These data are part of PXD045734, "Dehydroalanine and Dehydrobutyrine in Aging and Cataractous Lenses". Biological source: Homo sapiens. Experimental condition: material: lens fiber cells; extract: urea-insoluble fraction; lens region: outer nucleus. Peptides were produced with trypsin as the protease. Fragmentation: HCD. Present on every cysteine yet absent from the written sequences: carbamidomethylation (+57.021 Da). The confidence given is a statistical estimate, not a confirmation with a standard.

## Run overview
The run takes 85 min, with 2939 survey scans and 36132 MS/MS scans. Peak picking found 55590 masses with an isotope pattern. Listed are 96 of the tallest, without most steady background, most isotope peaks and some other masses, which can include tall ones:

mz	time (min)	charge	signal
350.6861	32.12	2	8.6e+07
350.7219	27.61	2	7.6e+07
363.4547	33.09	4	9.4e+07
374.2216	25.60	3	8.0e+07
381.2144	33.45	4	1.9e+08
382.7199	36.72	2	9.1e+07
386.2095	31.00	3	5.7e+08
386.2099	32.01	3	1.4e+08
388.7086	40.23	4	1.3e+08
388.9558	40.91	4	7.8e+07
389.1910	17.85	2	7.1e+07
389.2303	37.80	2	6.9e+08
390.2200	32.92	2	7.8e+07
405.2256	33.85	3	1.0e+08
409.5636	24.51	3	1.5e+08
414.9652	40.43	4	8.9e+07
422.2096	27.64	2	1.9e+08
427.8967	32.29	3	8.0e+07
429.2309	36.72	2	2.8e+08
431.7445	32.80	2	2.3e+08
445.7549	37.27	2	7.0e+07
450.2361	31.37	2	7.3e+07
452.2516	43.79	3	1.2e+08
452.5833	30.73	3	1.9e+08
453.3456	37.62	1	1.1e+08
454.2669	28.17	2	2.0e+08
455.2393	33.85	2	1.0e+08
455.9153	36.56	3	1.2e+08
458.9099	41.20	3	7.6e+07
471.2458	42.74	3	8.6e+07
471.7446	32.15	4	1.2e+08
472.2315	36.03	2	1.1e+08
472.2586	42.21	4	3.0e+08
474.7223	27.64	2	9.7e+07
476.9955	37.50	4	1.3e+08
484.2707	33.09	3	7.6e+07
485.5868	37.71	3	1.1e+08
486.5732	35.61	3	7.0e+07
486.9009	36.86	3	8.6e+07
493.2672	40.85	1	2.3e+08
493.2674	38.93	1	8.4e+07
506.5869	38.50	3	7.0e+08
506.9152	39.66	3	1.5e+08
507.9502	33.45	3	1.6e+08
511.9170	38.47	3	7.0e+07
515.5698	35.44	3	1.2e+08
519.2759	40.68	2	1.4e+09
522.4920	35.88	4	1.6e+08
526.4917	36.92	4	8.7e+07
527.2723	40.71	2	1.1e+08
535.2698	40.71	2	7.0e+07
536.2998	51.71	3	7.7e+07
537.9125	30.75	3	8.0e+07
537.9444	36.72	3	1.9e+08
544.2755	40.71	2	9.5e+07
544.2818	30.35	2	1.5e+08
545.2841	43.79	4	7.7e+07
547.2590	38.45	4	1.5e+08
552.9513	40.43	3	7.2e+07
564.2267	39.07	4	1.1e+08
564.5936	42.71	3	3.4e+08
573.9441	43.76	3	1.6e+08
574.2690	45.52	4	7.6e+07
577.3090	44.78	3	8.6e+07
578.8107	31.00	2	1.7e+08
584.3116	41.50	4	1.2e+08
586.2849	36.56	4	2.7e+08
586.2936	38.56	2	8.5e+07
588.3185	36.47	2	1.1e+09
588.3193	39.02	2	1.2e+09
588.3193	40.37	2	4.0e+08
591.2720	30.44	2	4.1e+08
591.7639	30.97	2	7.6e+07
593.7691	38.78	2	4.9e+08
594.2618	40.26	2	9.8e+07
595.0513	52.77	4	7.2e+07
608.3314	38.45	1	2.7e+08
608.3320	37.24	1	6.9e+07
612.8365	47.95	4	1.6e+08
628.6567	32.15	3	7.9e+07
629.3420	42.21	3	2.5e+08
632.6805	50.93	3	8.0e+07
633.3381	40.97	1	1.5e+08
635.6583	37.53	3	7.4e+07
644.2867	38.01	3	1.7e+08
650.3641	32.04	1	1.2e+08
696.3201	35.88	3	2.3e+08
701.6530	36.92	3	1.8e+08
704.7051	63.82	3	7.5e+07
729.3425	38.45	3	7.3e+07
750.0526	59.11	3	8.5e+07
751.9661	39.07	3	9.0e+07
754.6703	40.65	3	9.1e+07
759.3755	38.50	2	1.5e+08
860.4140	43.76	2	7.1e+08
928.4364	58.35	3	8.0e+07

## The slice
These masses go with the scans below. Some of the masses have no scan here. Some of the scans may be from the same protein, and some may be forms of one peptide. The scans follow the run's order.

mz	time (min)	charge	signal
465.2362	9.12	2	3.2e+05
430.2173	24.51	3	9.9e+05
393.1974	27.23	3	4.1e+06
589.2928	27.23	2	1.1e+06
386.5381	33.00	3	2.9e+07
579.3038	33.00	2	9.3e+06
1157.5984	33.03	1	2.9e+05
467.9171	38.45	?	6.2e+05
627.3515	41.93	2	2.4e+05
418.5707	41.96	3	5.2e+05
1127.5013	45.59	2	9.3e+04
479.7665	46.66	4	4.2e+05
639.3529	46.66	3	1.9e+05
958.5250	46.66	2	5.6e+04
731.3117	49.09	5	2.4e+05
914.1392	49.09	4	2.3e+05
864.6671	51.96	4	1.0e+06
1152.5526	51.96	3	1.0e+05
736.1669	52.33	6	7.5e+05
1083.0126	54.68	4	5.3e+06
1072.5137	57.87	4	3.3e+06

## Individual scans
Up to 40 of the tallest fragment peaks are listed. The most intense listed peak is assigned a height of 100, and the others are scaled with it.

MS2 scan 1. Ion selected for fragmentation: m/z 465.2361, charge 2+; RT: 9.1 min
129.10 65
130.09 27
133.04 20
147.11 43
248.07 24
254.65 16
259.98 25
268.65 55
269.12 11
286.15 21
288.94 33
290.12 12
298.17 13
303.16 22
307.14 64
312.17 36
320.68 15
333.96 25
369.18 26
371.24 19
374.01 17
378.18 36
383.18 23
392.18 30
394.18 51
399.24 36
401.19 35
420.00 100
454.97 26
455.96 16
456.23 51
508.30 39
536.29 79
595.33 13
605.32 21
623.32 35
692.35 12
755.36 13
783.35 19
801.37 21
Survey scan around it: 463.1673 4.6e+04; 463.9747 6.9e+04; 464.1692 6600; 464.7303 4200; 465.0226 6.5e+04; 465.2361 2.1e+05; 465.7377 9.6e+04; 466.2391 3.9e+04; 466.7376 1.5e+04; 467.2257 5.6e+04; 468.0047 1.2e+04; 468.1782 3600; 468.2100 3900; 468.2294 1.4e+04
Best hit: REIHSCK
Confidence: 95%
Peak annotations: 147.11 = y1 | 307.14 = y2 | 394.18 = y3 | 286.15 = b2 | 399.24 = b3 | 536.29 = b4 | 268.65 = b4^2 | 623.32 = b5 | 312.17 = b5^2 | 783.35 = b6 | 392.18 = b6^2 | 129.10 = y1-H2O | 130.09 = y1-NH3 | 290.12 = y2-NH3 | 269.12 = b2-NH3 | 605.32 = b5-H2O | 303.16 = b5-H2O^2 | 383.18 = b6-H2O^2 | 371.24 = a3 | 508.30 = a4 | 595.33 = a5 | 755.36 = a6 | 456.23 = p-H2O^2 | 248.07 = internal SC | 133.04 = immonium C(cam)

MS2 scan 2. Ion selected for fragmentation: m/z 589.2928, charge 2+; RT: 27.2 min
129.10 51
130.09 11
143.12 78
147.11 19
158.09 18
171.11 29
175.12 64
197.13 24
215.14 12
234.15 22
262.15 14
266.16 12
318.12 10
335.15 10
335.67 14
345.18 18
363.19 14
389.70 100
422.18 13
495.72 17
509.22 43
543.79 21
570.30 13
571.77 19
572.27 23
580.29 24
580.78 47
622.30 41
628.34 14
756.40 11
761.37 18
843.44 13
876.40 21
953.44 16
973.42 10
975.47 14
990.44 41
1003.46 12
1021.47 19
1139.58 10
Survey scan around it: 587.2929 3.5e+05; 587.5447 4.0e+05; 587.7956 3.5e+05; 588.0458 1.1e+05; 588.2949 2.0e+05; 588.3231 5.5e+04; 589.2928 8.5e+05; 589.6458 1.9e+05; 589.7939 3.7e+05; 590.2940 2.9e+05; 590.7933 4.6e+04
Best hit: GLNDRLSSCR
Confidence: 99%
Peak annotations: 175.12 = y1 | 335.15 = y2 | 422.18 = y3 | 509.22 = y4 | 622.30 = y5 | 389.70 = y6^2 | 171.11 = b2 | 756.40 = b7 | 843.44 = b8 | 1003.46 = b9 | 158.09 = y1-NH3 | 318.12 = y2-NH3 | 761.37 = y6-NH3 | 876.40 = y7-NH3 | 990.44 = y8-NH3 | 495.72 = y8-NH3^2 | 143.12 = a2 | 975.47 = a9 | 580.29 = p-H2O^2 | 580.78 = p-NH3^2

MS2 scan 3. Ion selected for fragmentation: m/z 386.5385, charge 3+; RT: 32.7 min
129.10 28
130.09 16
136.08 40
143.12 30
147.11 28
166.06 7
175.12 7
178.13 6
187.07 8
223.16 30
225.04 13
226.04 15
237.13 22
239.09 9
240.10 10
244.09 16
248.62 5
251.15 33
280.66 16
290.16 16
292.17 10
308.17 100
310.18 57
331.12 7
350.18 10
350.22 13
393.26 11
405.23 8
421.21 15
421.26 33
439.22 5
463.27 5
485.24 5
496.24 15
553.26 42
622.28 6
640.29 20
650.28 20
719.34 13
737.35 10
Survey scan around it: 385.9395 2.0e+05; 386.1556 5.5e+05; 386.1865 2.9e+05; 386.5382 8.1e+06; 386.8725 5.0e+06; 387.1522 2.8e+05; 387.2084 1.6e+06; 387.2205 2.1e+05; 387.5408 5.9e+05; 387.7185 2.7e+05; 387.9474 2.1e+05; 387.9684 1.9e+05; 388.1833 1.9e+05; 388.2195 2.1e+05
Best hit: AVHLPSGGQ(+0.98)YK
Confidence: 99%
Peak annotations: 147.11 = y1 | 310.18 = y2 | 439.22 = y3 | 496.24 = y4 | 248.62 = y4^2 | 553.26 = y5 | 640.29 = y6 | 737.35 = y7 | 308.17 = b3 | 421.26 = b4 | 129.10 = y1-H2O | 130.09 = y1-NH3 | 292.17 = y2-H2O | 421.21 = y3-H2O | 622.28 = y6-H2O | 719.34 = y7-H2O | 485.24 = y9-H2O^2 | 290.16 = b3-H2O | 143.12 = a2 | 393.26 = a4 | 187.07 = internal GQ(+0.98) | 223.16 = internal HL-CO | 237.13 = internal VH | 244.09 = internal GGQ(+0.98) | 251.15 = internal HL | 331.12 = internal SGGQ(+0.98) | 350.22 = internal VHL | 136.08 = immonium Y

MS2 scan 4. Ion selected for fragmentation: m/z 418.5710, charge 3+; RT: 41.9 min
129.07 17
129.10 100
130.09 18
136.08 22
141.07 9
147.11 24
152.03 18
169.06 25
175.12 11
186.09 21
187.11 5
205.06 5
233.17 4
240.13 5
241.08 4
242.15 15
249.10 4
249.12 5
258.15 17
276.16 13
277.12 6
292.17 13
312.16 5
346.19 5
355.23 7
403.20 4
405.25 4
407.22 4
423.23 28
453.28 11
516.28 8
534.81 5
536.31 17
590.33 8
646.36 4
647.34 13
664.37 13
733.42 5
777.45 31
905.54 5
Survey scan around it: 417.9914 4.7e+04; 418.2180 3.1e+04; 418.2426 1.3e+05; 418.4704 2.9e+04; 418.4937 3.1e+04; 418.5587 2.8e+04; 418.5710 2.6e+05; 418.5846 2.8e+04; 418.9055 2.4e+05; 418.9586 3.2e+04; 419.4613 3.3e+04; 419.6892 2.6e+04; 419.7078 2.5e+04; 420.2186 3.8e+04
Best hit: GQYKIQIFEK
Confidence: 99%
Peak annotations: 147.11 = y1 | 276.16 = y2 | 423.23 = y3 | 536.31 = y4 | 664.37 = y5 | 777.45 = y6 | 905.54 = y7 | 453.28 = y7^2 | 534.81 = y8^2 | 186.09 = b2 | 590.33 = b5 | 129.10 = y1-H2O | 130.09 = y1-NH3 | 258.15 = y2-H2O | 646.36 = y5-H2O | 647.34 = y5-NH3 | 169.06 = b2-NH3 | 242.15 = internal IQ | 249.12 = internal FE-CO | 277.12 = internal FE | 292.17 = internal YK | 355.23 = internal IQI | 136.08 = immonium Y

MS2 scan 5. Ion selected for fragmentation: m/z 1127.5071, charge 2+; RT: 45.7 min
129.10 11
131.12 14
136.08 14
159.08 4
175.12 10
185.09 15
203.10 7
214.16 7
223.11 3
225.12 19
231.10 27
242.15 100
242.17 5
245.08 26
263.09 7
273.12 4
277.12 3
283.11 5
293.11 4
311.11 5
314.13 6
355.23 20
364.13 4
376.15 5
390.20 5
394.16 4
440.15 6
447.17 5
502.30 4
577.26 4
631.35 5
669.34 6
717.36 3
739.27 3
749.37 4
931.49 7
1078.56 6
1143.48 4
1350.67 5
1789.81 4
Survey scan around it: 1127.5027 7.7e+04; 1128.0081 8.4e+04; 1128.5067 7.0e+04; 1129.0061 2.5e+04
Best hit: IQIFEKGDFSGQM(+15.99)YETTED
Confidence: 99%
Peak annotations: 263.09 = y2 | 364.13 = y3 | 242.15 = b2 | 355.23 = b3 | 502.30 = b4 | 631.35 = b5 | 931.49 = b8 | 1078.56 = b9 | 1350.67 = b12 | 1789.81 = b15 | 245.08 = y2-H2O | 447.17 = y4-H2O | 739.27 = y6-H2O | 225.12 = b2-NH3 | 214.16 = a2 | 185.09 = internal TT-H2O | 203.10 = internal TT | 231.10 = internal ET | 273.12 = internal SGQ | 277.12 = internal FE | 283.11 = internal M(+15.99)Y-CO | 293.11 = internal YE | 311.11 = internal M(+15.99)Y | 390.20 = internal IFE | 440.15 = internal M(+15.99)YE | 136.08 = immonium Y

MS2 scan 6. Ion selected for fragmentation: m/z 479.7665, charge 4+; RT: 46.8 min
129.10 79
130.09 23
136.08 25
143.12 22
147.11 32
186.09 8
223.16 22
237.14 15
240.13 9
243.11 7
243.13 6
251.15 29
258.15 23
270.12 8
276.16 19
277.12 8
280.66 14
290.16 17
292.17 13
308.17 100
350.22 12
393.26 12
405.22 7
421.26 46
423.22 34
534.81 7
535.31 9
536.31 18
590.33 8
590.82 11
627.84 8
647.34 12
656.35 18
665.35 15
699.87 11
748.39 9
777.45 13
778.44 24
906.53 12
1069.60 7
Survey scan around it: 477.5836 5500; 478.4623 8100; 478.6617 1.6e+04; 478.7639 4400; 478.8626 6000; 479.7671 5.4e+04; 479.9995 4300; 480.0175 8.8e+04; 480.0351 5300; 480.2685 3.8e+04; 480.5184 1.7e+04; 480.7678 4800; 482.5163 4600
Relative to scan 3, this peptide measures about 758.44 Da heavier. The peaks in common include that scan's b3, b4 and y1. Shifted by that mass, divided by the ion's charge: that scan's y4^2 to 627.84 (y10^2 here).
Best hit: AVHLPSGGQYKIQ(+0.98)IFEK
Confidence: 99%
Peak annotations: 147.11 = y1 | 276.16 = y2 | 423.22 = y3 | 536.31 = y4 | 665.35 = y5 | 778.44 = y6 | 906.53 = y7 | 1069.60 = y8 | 535.31 = y8^2 | 627.84 = y10^2 | 656.35 = y11^2 | 699.87 = y12^2 | 748.39 = y13^2 | 308.17 = b3 | 421.26 = b4 | 129.10 = y1-H2O | 130.09 = y1-NH3 | 258.15 = y2-H2O | 647.34 = y5-H2O | 590.33 = y9-H2O^2 | 590.82 = y9-NH3^2 | 290.16 = b3-H2O | 143.12 = a2 | 393.26 = a4 | 186.09 = internal GQ | 223.16 = internal HL-CO | 237.14 = internal VH | 243.11 = internal GGQ | 243.13 = internal IQ(+0.98) | 251.15 = internal HL | 277.12 = internal FE | 292.17 = internal YK | 350.22 = internal VHL | 136.08 = immonium Y

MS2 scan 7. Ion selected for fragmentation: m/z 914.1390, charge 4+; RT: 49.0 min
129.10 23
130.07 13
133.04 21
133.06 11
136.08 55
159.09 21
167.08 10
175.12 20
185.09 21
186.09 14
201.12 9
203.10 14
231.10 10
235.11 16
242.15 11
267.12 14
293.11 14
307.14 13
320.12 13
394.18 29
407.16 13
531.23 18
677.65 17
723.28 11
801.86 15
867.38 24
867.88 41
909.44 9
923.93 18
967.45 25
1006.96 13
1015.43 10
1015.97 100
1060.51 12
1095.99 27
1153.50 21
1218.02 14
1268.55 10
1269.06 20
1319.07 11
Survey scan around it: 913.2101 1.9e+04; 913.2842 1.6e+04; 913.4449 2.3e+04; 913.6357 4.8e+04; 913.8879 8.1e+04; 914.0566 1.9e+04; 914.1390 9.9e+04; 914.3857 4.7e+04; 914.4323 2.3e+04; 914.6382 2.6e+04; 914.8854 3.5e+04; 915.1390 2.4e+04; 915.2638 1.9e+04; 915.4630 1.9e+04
Best hit: GDFSGQMYETTEDCPSIMEQ(+0.98)FHMREIHSCK with an M+2 precursor
Confidence: 90%
Peak annotations: 307.14 = y2 | 394.18 = y3 | 531.23 = y4 | 1060.51 = y8 | 801.86 = y12^2 | 867.38 = y13^2 | 923.93 = y14^2 | 967.45 = y15^2 | 1015.97 = y16^2 | 677.65 = y16^3 | 1095.99 = y17^2 | 1153.50 = y18^2 | 1218.02 = y19^2 | 1268.55 = y20^2 | 1319.07 = y21^2 | 320.12 = b3 | 407.16 = b4 | 723.28 = b7 | 129.10 = y1-H2O | 1006.96 = y16-H2O^2 | 167.08 = internal PS-H2O | 185.09 = internal PS | 186.09 = internal GQ | 201.12 = internal SI | 203.10 = internal TT | 231.10 = internal ET | 235.11 = internal FS | 293.11 = internal YE | 133.04 = immonium C(cam) | 136.08 = immonium Y | 867.88 = y13^2 13C

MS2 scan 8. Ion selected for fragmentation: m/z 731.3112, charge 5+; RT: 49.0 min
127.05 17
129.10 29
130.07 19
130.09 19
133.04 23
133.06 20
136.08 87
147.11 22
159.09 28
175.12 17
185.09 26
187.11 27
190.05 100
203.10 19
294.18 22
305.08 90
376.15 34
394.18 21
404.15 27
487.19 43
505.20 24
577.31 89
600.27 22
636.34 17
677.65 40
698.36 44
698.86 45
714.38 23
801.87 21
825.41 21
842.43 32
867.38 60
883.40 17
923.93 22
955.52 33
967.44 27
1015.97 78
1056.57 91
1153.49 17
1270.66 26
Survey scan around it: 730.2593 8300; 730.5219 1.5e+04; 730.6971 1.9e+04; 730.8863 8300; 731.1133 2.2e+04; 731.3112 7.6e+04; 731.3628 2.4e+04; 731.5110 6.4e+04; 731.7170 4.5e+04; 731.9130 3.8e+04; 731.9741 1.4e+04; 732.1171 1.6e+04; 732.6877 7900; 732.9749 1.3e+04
Best hit: GDFSGQMYETTEDCPSIMEQ(+0.98)FHMREIHSCK with an M+1 precursor
Confidence: 90%
Peak annotations: 147.11 = y1 | 394.18 = y3 | 801.87 = y12^2 | 867.38 = y13^2 | 923.93 = y14^2 | 967.44 = y15^2 | 1015.97 = y16^2 | 677.65 = y16^3 | 1153.49 = y18^2 | 129.10 = y1-H2O | 130.09 = y1-NH3 | 133.04 = immonium C(cam) | 136.08 = immonium Y

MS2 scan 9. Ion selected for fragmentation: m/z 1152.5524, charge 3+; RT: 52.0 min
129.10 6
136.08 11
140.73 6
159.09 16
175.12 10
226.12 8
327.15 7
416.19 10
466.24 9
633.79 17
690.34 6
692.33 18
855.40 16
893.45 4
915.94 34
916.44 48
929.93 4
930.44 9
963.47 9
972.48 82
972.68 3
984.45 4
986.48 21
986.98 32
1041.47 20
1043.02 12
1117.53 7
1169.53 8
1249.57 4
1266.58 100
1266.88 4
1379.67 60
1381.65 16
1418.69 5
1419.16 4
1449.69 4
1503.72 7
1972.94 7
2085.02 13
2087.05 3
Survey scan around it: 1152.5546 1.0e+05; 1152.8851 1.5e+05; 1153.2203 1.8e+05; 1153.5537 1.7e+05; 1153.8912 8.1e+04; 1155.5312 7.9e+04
Best hit: GGTWAVYERPNFAGYMYILPQGEYPEYQR
Confidence: 90%
Peak annotations: 175.12 = y1 | 466.24 = y3 | 692.33 = y5 | 855.40 = y6 | 984.45 = y7 | 1041.47 = y8 | 1169.53 = y9 | 1266.58 = y10 | 633.79 = y10^2 | 1379.67 = y11 | 690.34 = y11^2 | 1449.69 = b13 | 226.12 = internal PQ | 416.19 = internal GTWA | 136.08 = immonium Y | 159.09 = immonium W

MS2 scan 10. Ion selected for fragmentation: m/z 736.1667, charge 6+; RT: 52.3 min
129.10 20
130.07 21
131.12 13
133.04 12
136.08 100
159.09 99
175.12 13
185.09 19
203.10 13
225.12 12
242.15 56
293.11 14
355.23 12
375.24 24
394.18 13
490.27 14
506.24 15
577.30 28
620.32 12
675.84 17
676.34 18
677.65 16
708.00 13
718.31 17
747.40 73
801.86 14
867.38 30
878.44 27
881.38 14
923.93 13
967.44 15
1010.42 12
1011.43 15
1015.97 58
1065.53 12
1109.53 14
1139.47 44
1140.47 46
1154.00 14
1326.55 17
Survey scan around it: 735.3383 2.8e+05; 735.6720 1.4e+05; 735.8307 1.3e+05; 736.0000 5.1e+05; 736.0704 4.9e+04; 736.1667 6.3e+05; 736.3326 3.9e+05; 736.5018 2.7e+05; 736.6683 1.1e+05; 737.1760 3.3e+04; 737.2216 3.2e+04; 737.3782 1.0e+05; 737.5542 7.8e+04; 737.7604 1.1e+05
Best hit: IQIFEKGDFSGQMYETTEDCPSIMEQ(+0.98)FHMREIHSCK with an M+2 precursor
Confidence: 90%
Peak annotations: 394.18 = y3 | 801.86 = y12^2 | 867.38 = y13^2 | 923.93 = y14^2 | 967.44 = y15^2 | 1015.97 = y16^2 | 677.65 = y16^3 | 242.15 = b2 | 355.23 = b3 | 675.84 = b12^2 | 129.10 = y1-H2O | 225.12 = b2-NH3 | 133.04 = immonium C(cam) | 136.08 = immonium Y | 676.34 = b12^2 13C

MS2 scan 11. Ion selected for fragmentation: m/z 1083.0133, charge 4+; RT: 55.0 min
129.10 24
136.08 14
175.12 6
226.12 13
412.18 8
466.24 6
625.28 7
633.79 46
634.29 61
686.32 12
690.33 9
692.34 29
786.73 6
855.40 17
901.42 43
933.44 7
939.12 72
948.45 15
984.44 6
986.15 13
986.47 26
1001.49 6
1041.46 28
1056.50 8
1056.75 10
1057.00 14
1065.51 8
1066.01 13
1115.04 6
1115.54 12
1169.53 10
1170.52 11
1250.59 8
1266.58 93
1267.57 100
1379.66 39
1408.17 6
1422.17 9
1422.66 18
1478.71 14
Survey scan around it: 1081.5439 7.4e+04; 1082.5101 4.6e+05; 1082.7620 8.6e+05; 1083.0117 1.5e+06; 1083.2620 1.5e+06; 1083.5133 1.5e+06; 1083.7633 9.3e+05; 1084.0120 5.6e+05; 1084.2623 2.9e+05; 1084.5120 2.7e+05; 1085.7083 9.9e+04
Best hit: CNSIK(+43.01)VEGGTWAVYERPNFAGYMYILPQGEYPEYQR
Confidence: 30%
Peak annotations: 175.12 = y1 | 466.24 = y3 | 692.34 = y5 | 855.40 = y6 | 984.44 = y7 | 1041.46 = y8 | 1169.53 = y9 | 1266.58 = y10 | 633.79 = y10^2 | 1379.66 = y11 | 690.33 = y11^2 | 625.28 = y10-NH3^2 | 412.18 = internal PQGE | 136.08 = immonium Y | 634.29 = y10^2 13C | 1267.57 = y10 13C

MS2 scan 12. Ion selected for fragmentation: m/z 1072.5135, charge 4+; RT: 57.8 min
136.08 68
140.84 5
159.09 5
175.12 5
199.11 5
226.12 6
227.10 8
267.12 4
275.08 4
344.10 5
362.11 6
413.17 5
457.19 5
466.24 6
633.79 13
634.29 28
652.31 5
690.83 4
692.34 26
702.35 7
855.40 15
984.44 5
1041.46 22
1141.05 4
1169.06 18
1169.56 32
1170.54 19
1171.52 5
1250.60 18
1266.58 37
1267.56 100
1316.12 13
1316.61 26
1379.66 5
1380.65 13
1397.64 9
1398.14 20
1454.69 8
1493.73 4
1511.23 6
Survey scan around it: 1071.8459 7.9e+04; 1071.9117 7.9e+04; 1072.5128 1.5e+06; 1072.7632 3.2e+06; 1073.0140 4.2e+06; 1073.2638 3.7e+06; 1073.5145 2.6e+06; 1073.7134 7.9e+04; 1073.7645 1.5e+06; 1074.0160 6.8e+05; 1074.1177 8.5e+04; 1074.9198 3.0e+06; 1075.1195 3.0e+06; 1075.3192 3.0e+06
Best hit: CNSIKVEGGTWAVYERPNFAGYMYILPQGEYPEYQR with an M+1 precursor
Confidence: 45%
Lower-ranked matches: CNSIKVEGGTWAVYERPNFAGYMYILPQ(+0.98)GEYPEYQR (confidence 20%); CNSIKVEGGTWAVYERPN(+0.98)FAGYMYILPQGEYPEYQR (confidence 15%)
Peak annotations for the leading candidate: 175.12 = y1 | 466.24 = y3 | 692.34 = y5 | 855.40 = y6 | 984.44 = y7 | 1041.46 = y8 | 1266.58 = y10 | 633.79 = y10^2 | 1379.66 = y11 | 275.08 = b2 | 362.11 = b3 | 702.35 = b6 | 652.31 = b12^2 | 1169.06 = b21^2 | 1250.60 = b22^2 | 1316.12 = b23^2 | 1397.64 = b24^2 | 344.10 = b3-H2O | 457.19 = b4-H2O | 199.11 = internal PE-CO | 226.12 = internal PQ | 227.10 = internal PE | 136.08 = immonium Y | 159.09 = immonium W | 1169.56 = b21^2 13C | 1398.14 = b24^2 13C

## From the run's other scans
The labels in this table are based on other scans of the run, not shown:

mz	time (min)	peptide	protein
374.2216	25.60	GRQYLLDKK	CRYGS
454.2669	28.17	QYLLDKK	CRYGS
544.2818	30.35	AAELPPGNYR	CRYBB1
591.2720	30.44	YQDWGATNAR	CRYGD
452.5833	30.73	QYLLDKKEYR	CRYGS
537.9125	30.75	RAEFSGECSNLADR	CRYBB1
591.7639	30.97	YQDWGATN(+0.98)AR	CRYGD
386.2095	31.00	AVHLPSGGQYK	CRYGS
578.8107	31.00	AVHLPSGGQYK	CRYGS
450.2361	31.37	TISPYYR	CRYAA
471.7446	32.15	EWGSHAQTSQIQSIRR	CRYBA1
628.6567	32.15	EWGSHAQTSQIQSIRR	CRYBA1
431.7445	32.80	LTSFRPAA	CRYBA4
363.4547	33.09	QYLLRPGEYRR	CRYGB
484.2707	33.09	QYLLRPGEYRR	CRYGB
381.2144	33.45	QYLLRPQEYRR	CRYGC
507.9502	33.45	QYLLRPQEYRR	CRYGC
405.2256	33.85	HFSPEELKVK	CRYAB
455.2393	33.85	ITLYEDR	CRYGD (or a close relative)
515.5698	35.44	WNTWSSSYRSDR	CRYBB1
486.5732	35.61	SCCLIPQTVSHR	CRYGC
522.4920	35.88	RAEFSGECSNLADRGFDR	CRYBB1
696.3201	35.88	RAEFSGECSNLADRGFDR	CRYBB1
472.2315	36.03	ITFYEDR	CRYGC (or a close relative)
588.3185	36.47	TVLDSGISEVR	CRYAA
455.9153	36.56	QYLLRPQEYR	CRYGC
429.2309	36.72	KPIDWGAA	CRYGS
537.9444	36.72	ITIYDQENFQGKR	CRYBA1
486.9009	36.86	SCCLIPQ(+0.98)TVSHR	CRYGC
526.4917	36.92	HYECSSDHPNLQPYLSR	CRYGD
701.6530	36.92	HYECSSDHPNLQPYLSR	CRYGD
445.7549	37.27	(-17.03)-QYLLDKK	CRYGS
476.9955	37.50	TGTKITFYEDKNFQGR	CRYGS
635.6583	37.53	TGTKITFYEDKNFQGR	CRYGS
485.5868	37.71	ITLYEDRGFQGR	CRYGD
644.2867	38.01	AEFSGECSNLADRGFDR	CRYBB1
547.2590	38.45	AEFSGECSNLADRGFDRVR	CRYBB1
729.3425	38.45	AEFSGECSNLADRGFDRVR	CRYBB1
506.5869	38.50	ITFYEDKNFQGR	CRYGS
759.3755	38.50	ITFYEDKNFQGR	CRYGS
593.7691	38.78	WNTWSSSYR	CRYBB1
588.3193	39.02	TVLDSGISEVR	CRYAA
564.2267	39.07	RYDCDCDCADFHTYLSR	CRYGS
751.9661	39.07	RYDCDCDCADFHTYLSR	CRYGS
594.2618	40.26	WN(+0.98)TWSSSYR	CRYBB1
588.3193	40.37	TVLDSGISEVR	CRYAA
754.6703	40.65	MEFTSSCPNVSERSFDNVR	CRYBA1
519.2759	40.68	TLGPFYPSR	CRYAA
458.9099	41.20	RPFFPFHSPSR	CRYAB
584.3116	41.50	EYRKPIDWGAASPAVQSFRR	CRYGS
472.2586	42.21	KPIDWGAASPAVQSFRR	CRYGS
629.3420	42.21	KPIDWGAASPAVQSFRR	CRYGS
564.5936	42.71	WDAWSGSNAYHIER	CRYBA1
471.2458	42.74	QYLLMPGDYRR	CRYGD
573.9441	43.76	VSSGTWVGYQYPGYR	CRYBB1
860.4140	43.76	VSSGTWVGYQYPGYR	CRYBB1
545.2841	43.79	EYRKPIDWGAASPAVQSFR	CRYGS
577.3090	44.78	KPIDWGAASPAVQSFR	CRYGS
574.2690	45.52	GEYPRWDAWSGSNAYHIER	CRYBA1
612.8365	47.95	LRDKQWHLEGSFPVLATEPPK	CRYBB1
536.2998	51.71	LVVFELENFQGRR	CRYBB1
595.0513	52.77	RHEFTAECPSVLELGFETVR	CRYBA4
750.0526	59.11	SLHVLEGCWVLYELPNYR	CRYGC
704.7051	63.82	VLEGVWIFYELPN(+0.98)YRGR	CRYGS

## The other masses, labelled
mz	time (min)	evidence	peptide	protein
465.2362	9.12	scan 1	REIHSCK	CRYGS
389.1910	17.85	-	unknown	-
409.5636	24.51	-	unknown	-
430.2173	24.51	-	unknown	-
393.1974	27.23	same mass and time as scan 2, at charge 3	GLNDRLSSCR	CRYGS
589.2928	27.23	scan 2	GLNDRLSSCR	CRYGS
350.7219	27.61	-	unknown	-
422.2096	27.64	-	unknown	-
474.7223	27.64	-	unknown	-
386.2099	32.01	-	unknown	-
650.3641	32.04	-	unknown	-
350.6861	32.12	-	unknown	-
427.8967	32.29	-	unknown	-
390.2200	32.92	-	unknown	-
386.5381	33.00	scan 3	AVHLPSGGQ(+0.98)YK	CRYGS
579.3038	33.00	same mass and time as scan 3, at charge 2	AVHLPSGGQ(+0.98)YK	CRYGS
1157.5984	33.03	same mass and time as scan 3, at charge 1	AVHLPSGGQ(+0.98)YK	CRYGS
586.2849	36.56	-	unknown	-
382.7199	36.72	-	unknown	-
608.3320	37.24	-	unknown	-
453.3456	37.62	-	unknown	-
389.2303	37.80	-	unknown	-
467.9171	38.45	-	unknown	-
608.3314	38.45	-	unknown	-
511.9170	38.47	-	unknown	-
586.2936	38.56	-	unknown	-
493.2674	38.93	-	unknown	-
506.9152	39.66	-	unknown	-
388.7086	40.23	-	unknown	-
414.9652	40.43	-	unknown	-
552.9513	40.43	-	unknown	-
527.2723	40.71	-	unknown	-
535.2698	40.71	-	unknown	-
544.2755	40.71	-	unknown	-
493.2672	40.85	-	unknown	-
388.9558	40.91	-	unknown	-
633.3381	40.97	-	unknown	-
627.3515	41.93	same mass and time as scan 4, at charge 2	GQYKIQIFEK	CRYGS
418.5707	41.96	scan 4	GQYKIQIFEK	CRYGS
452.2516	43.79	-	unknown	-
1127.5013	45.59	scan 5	IQIFEKGDFSGQM(+15.99)YETTED	CRYGS
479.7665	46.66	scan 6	AVHLPSGGQYKIQ(+0.98)IFEK	CRYGS
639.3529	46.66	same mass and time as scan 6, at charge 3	AVHLPSGGQYKIQ(+0.98)IFEK	CRYGS
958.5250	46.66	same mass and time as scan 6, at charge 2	AVHLPSGGQYKIQ(+0.98)IFEK	CRYGS
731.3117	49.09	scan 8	GDFSGQMYETTEDCPSIMEQ(+0.98)FHMREIHSCK with an M+1 precursor	CRYGS
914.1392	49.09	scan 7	GDFSGQMYETTEDCPSIMEQ(+0.98)FHMREIHSCK with an M+2 precursor	CRYGS
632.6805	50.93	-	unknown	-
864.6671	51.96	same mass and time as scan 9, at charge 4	GGTWAVYERPNFAGYMYILPQGEYPEYQR	CRYGS
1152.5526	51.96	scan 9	GGTWAVYERPNFAGYMYILPQGEYPEYQR	CRYGS
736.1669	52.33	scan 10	IQIFEKGDFSGQMYETTEDCPSIMEQ(+0.98)FHMREIHSCK with an M+2 precursor	CRYGS
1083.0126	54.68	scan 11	CNSIK(+43.01)VEGGTWAVYERPNFAGYMYILPQGEYPEYQR (only a guess)	CRYGS, if the peptide is right
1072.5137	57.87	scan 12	CNSIKVEGGTWAVYERPNFAGYMYILPQGEYPEYQR with an M+1 precursor (modification uncertain)	CRYGS
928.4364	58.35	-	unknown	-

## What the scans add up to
- Scans 1, 2, 3, 4, 5, 6, 7, 8, 9, 10 and 12: 10 peptides of Gamma-crystallin S (CRYGS, P22914). These scans cover residues 37-72 and 75-131 of its 178 residues. Scan 11 may belong here too.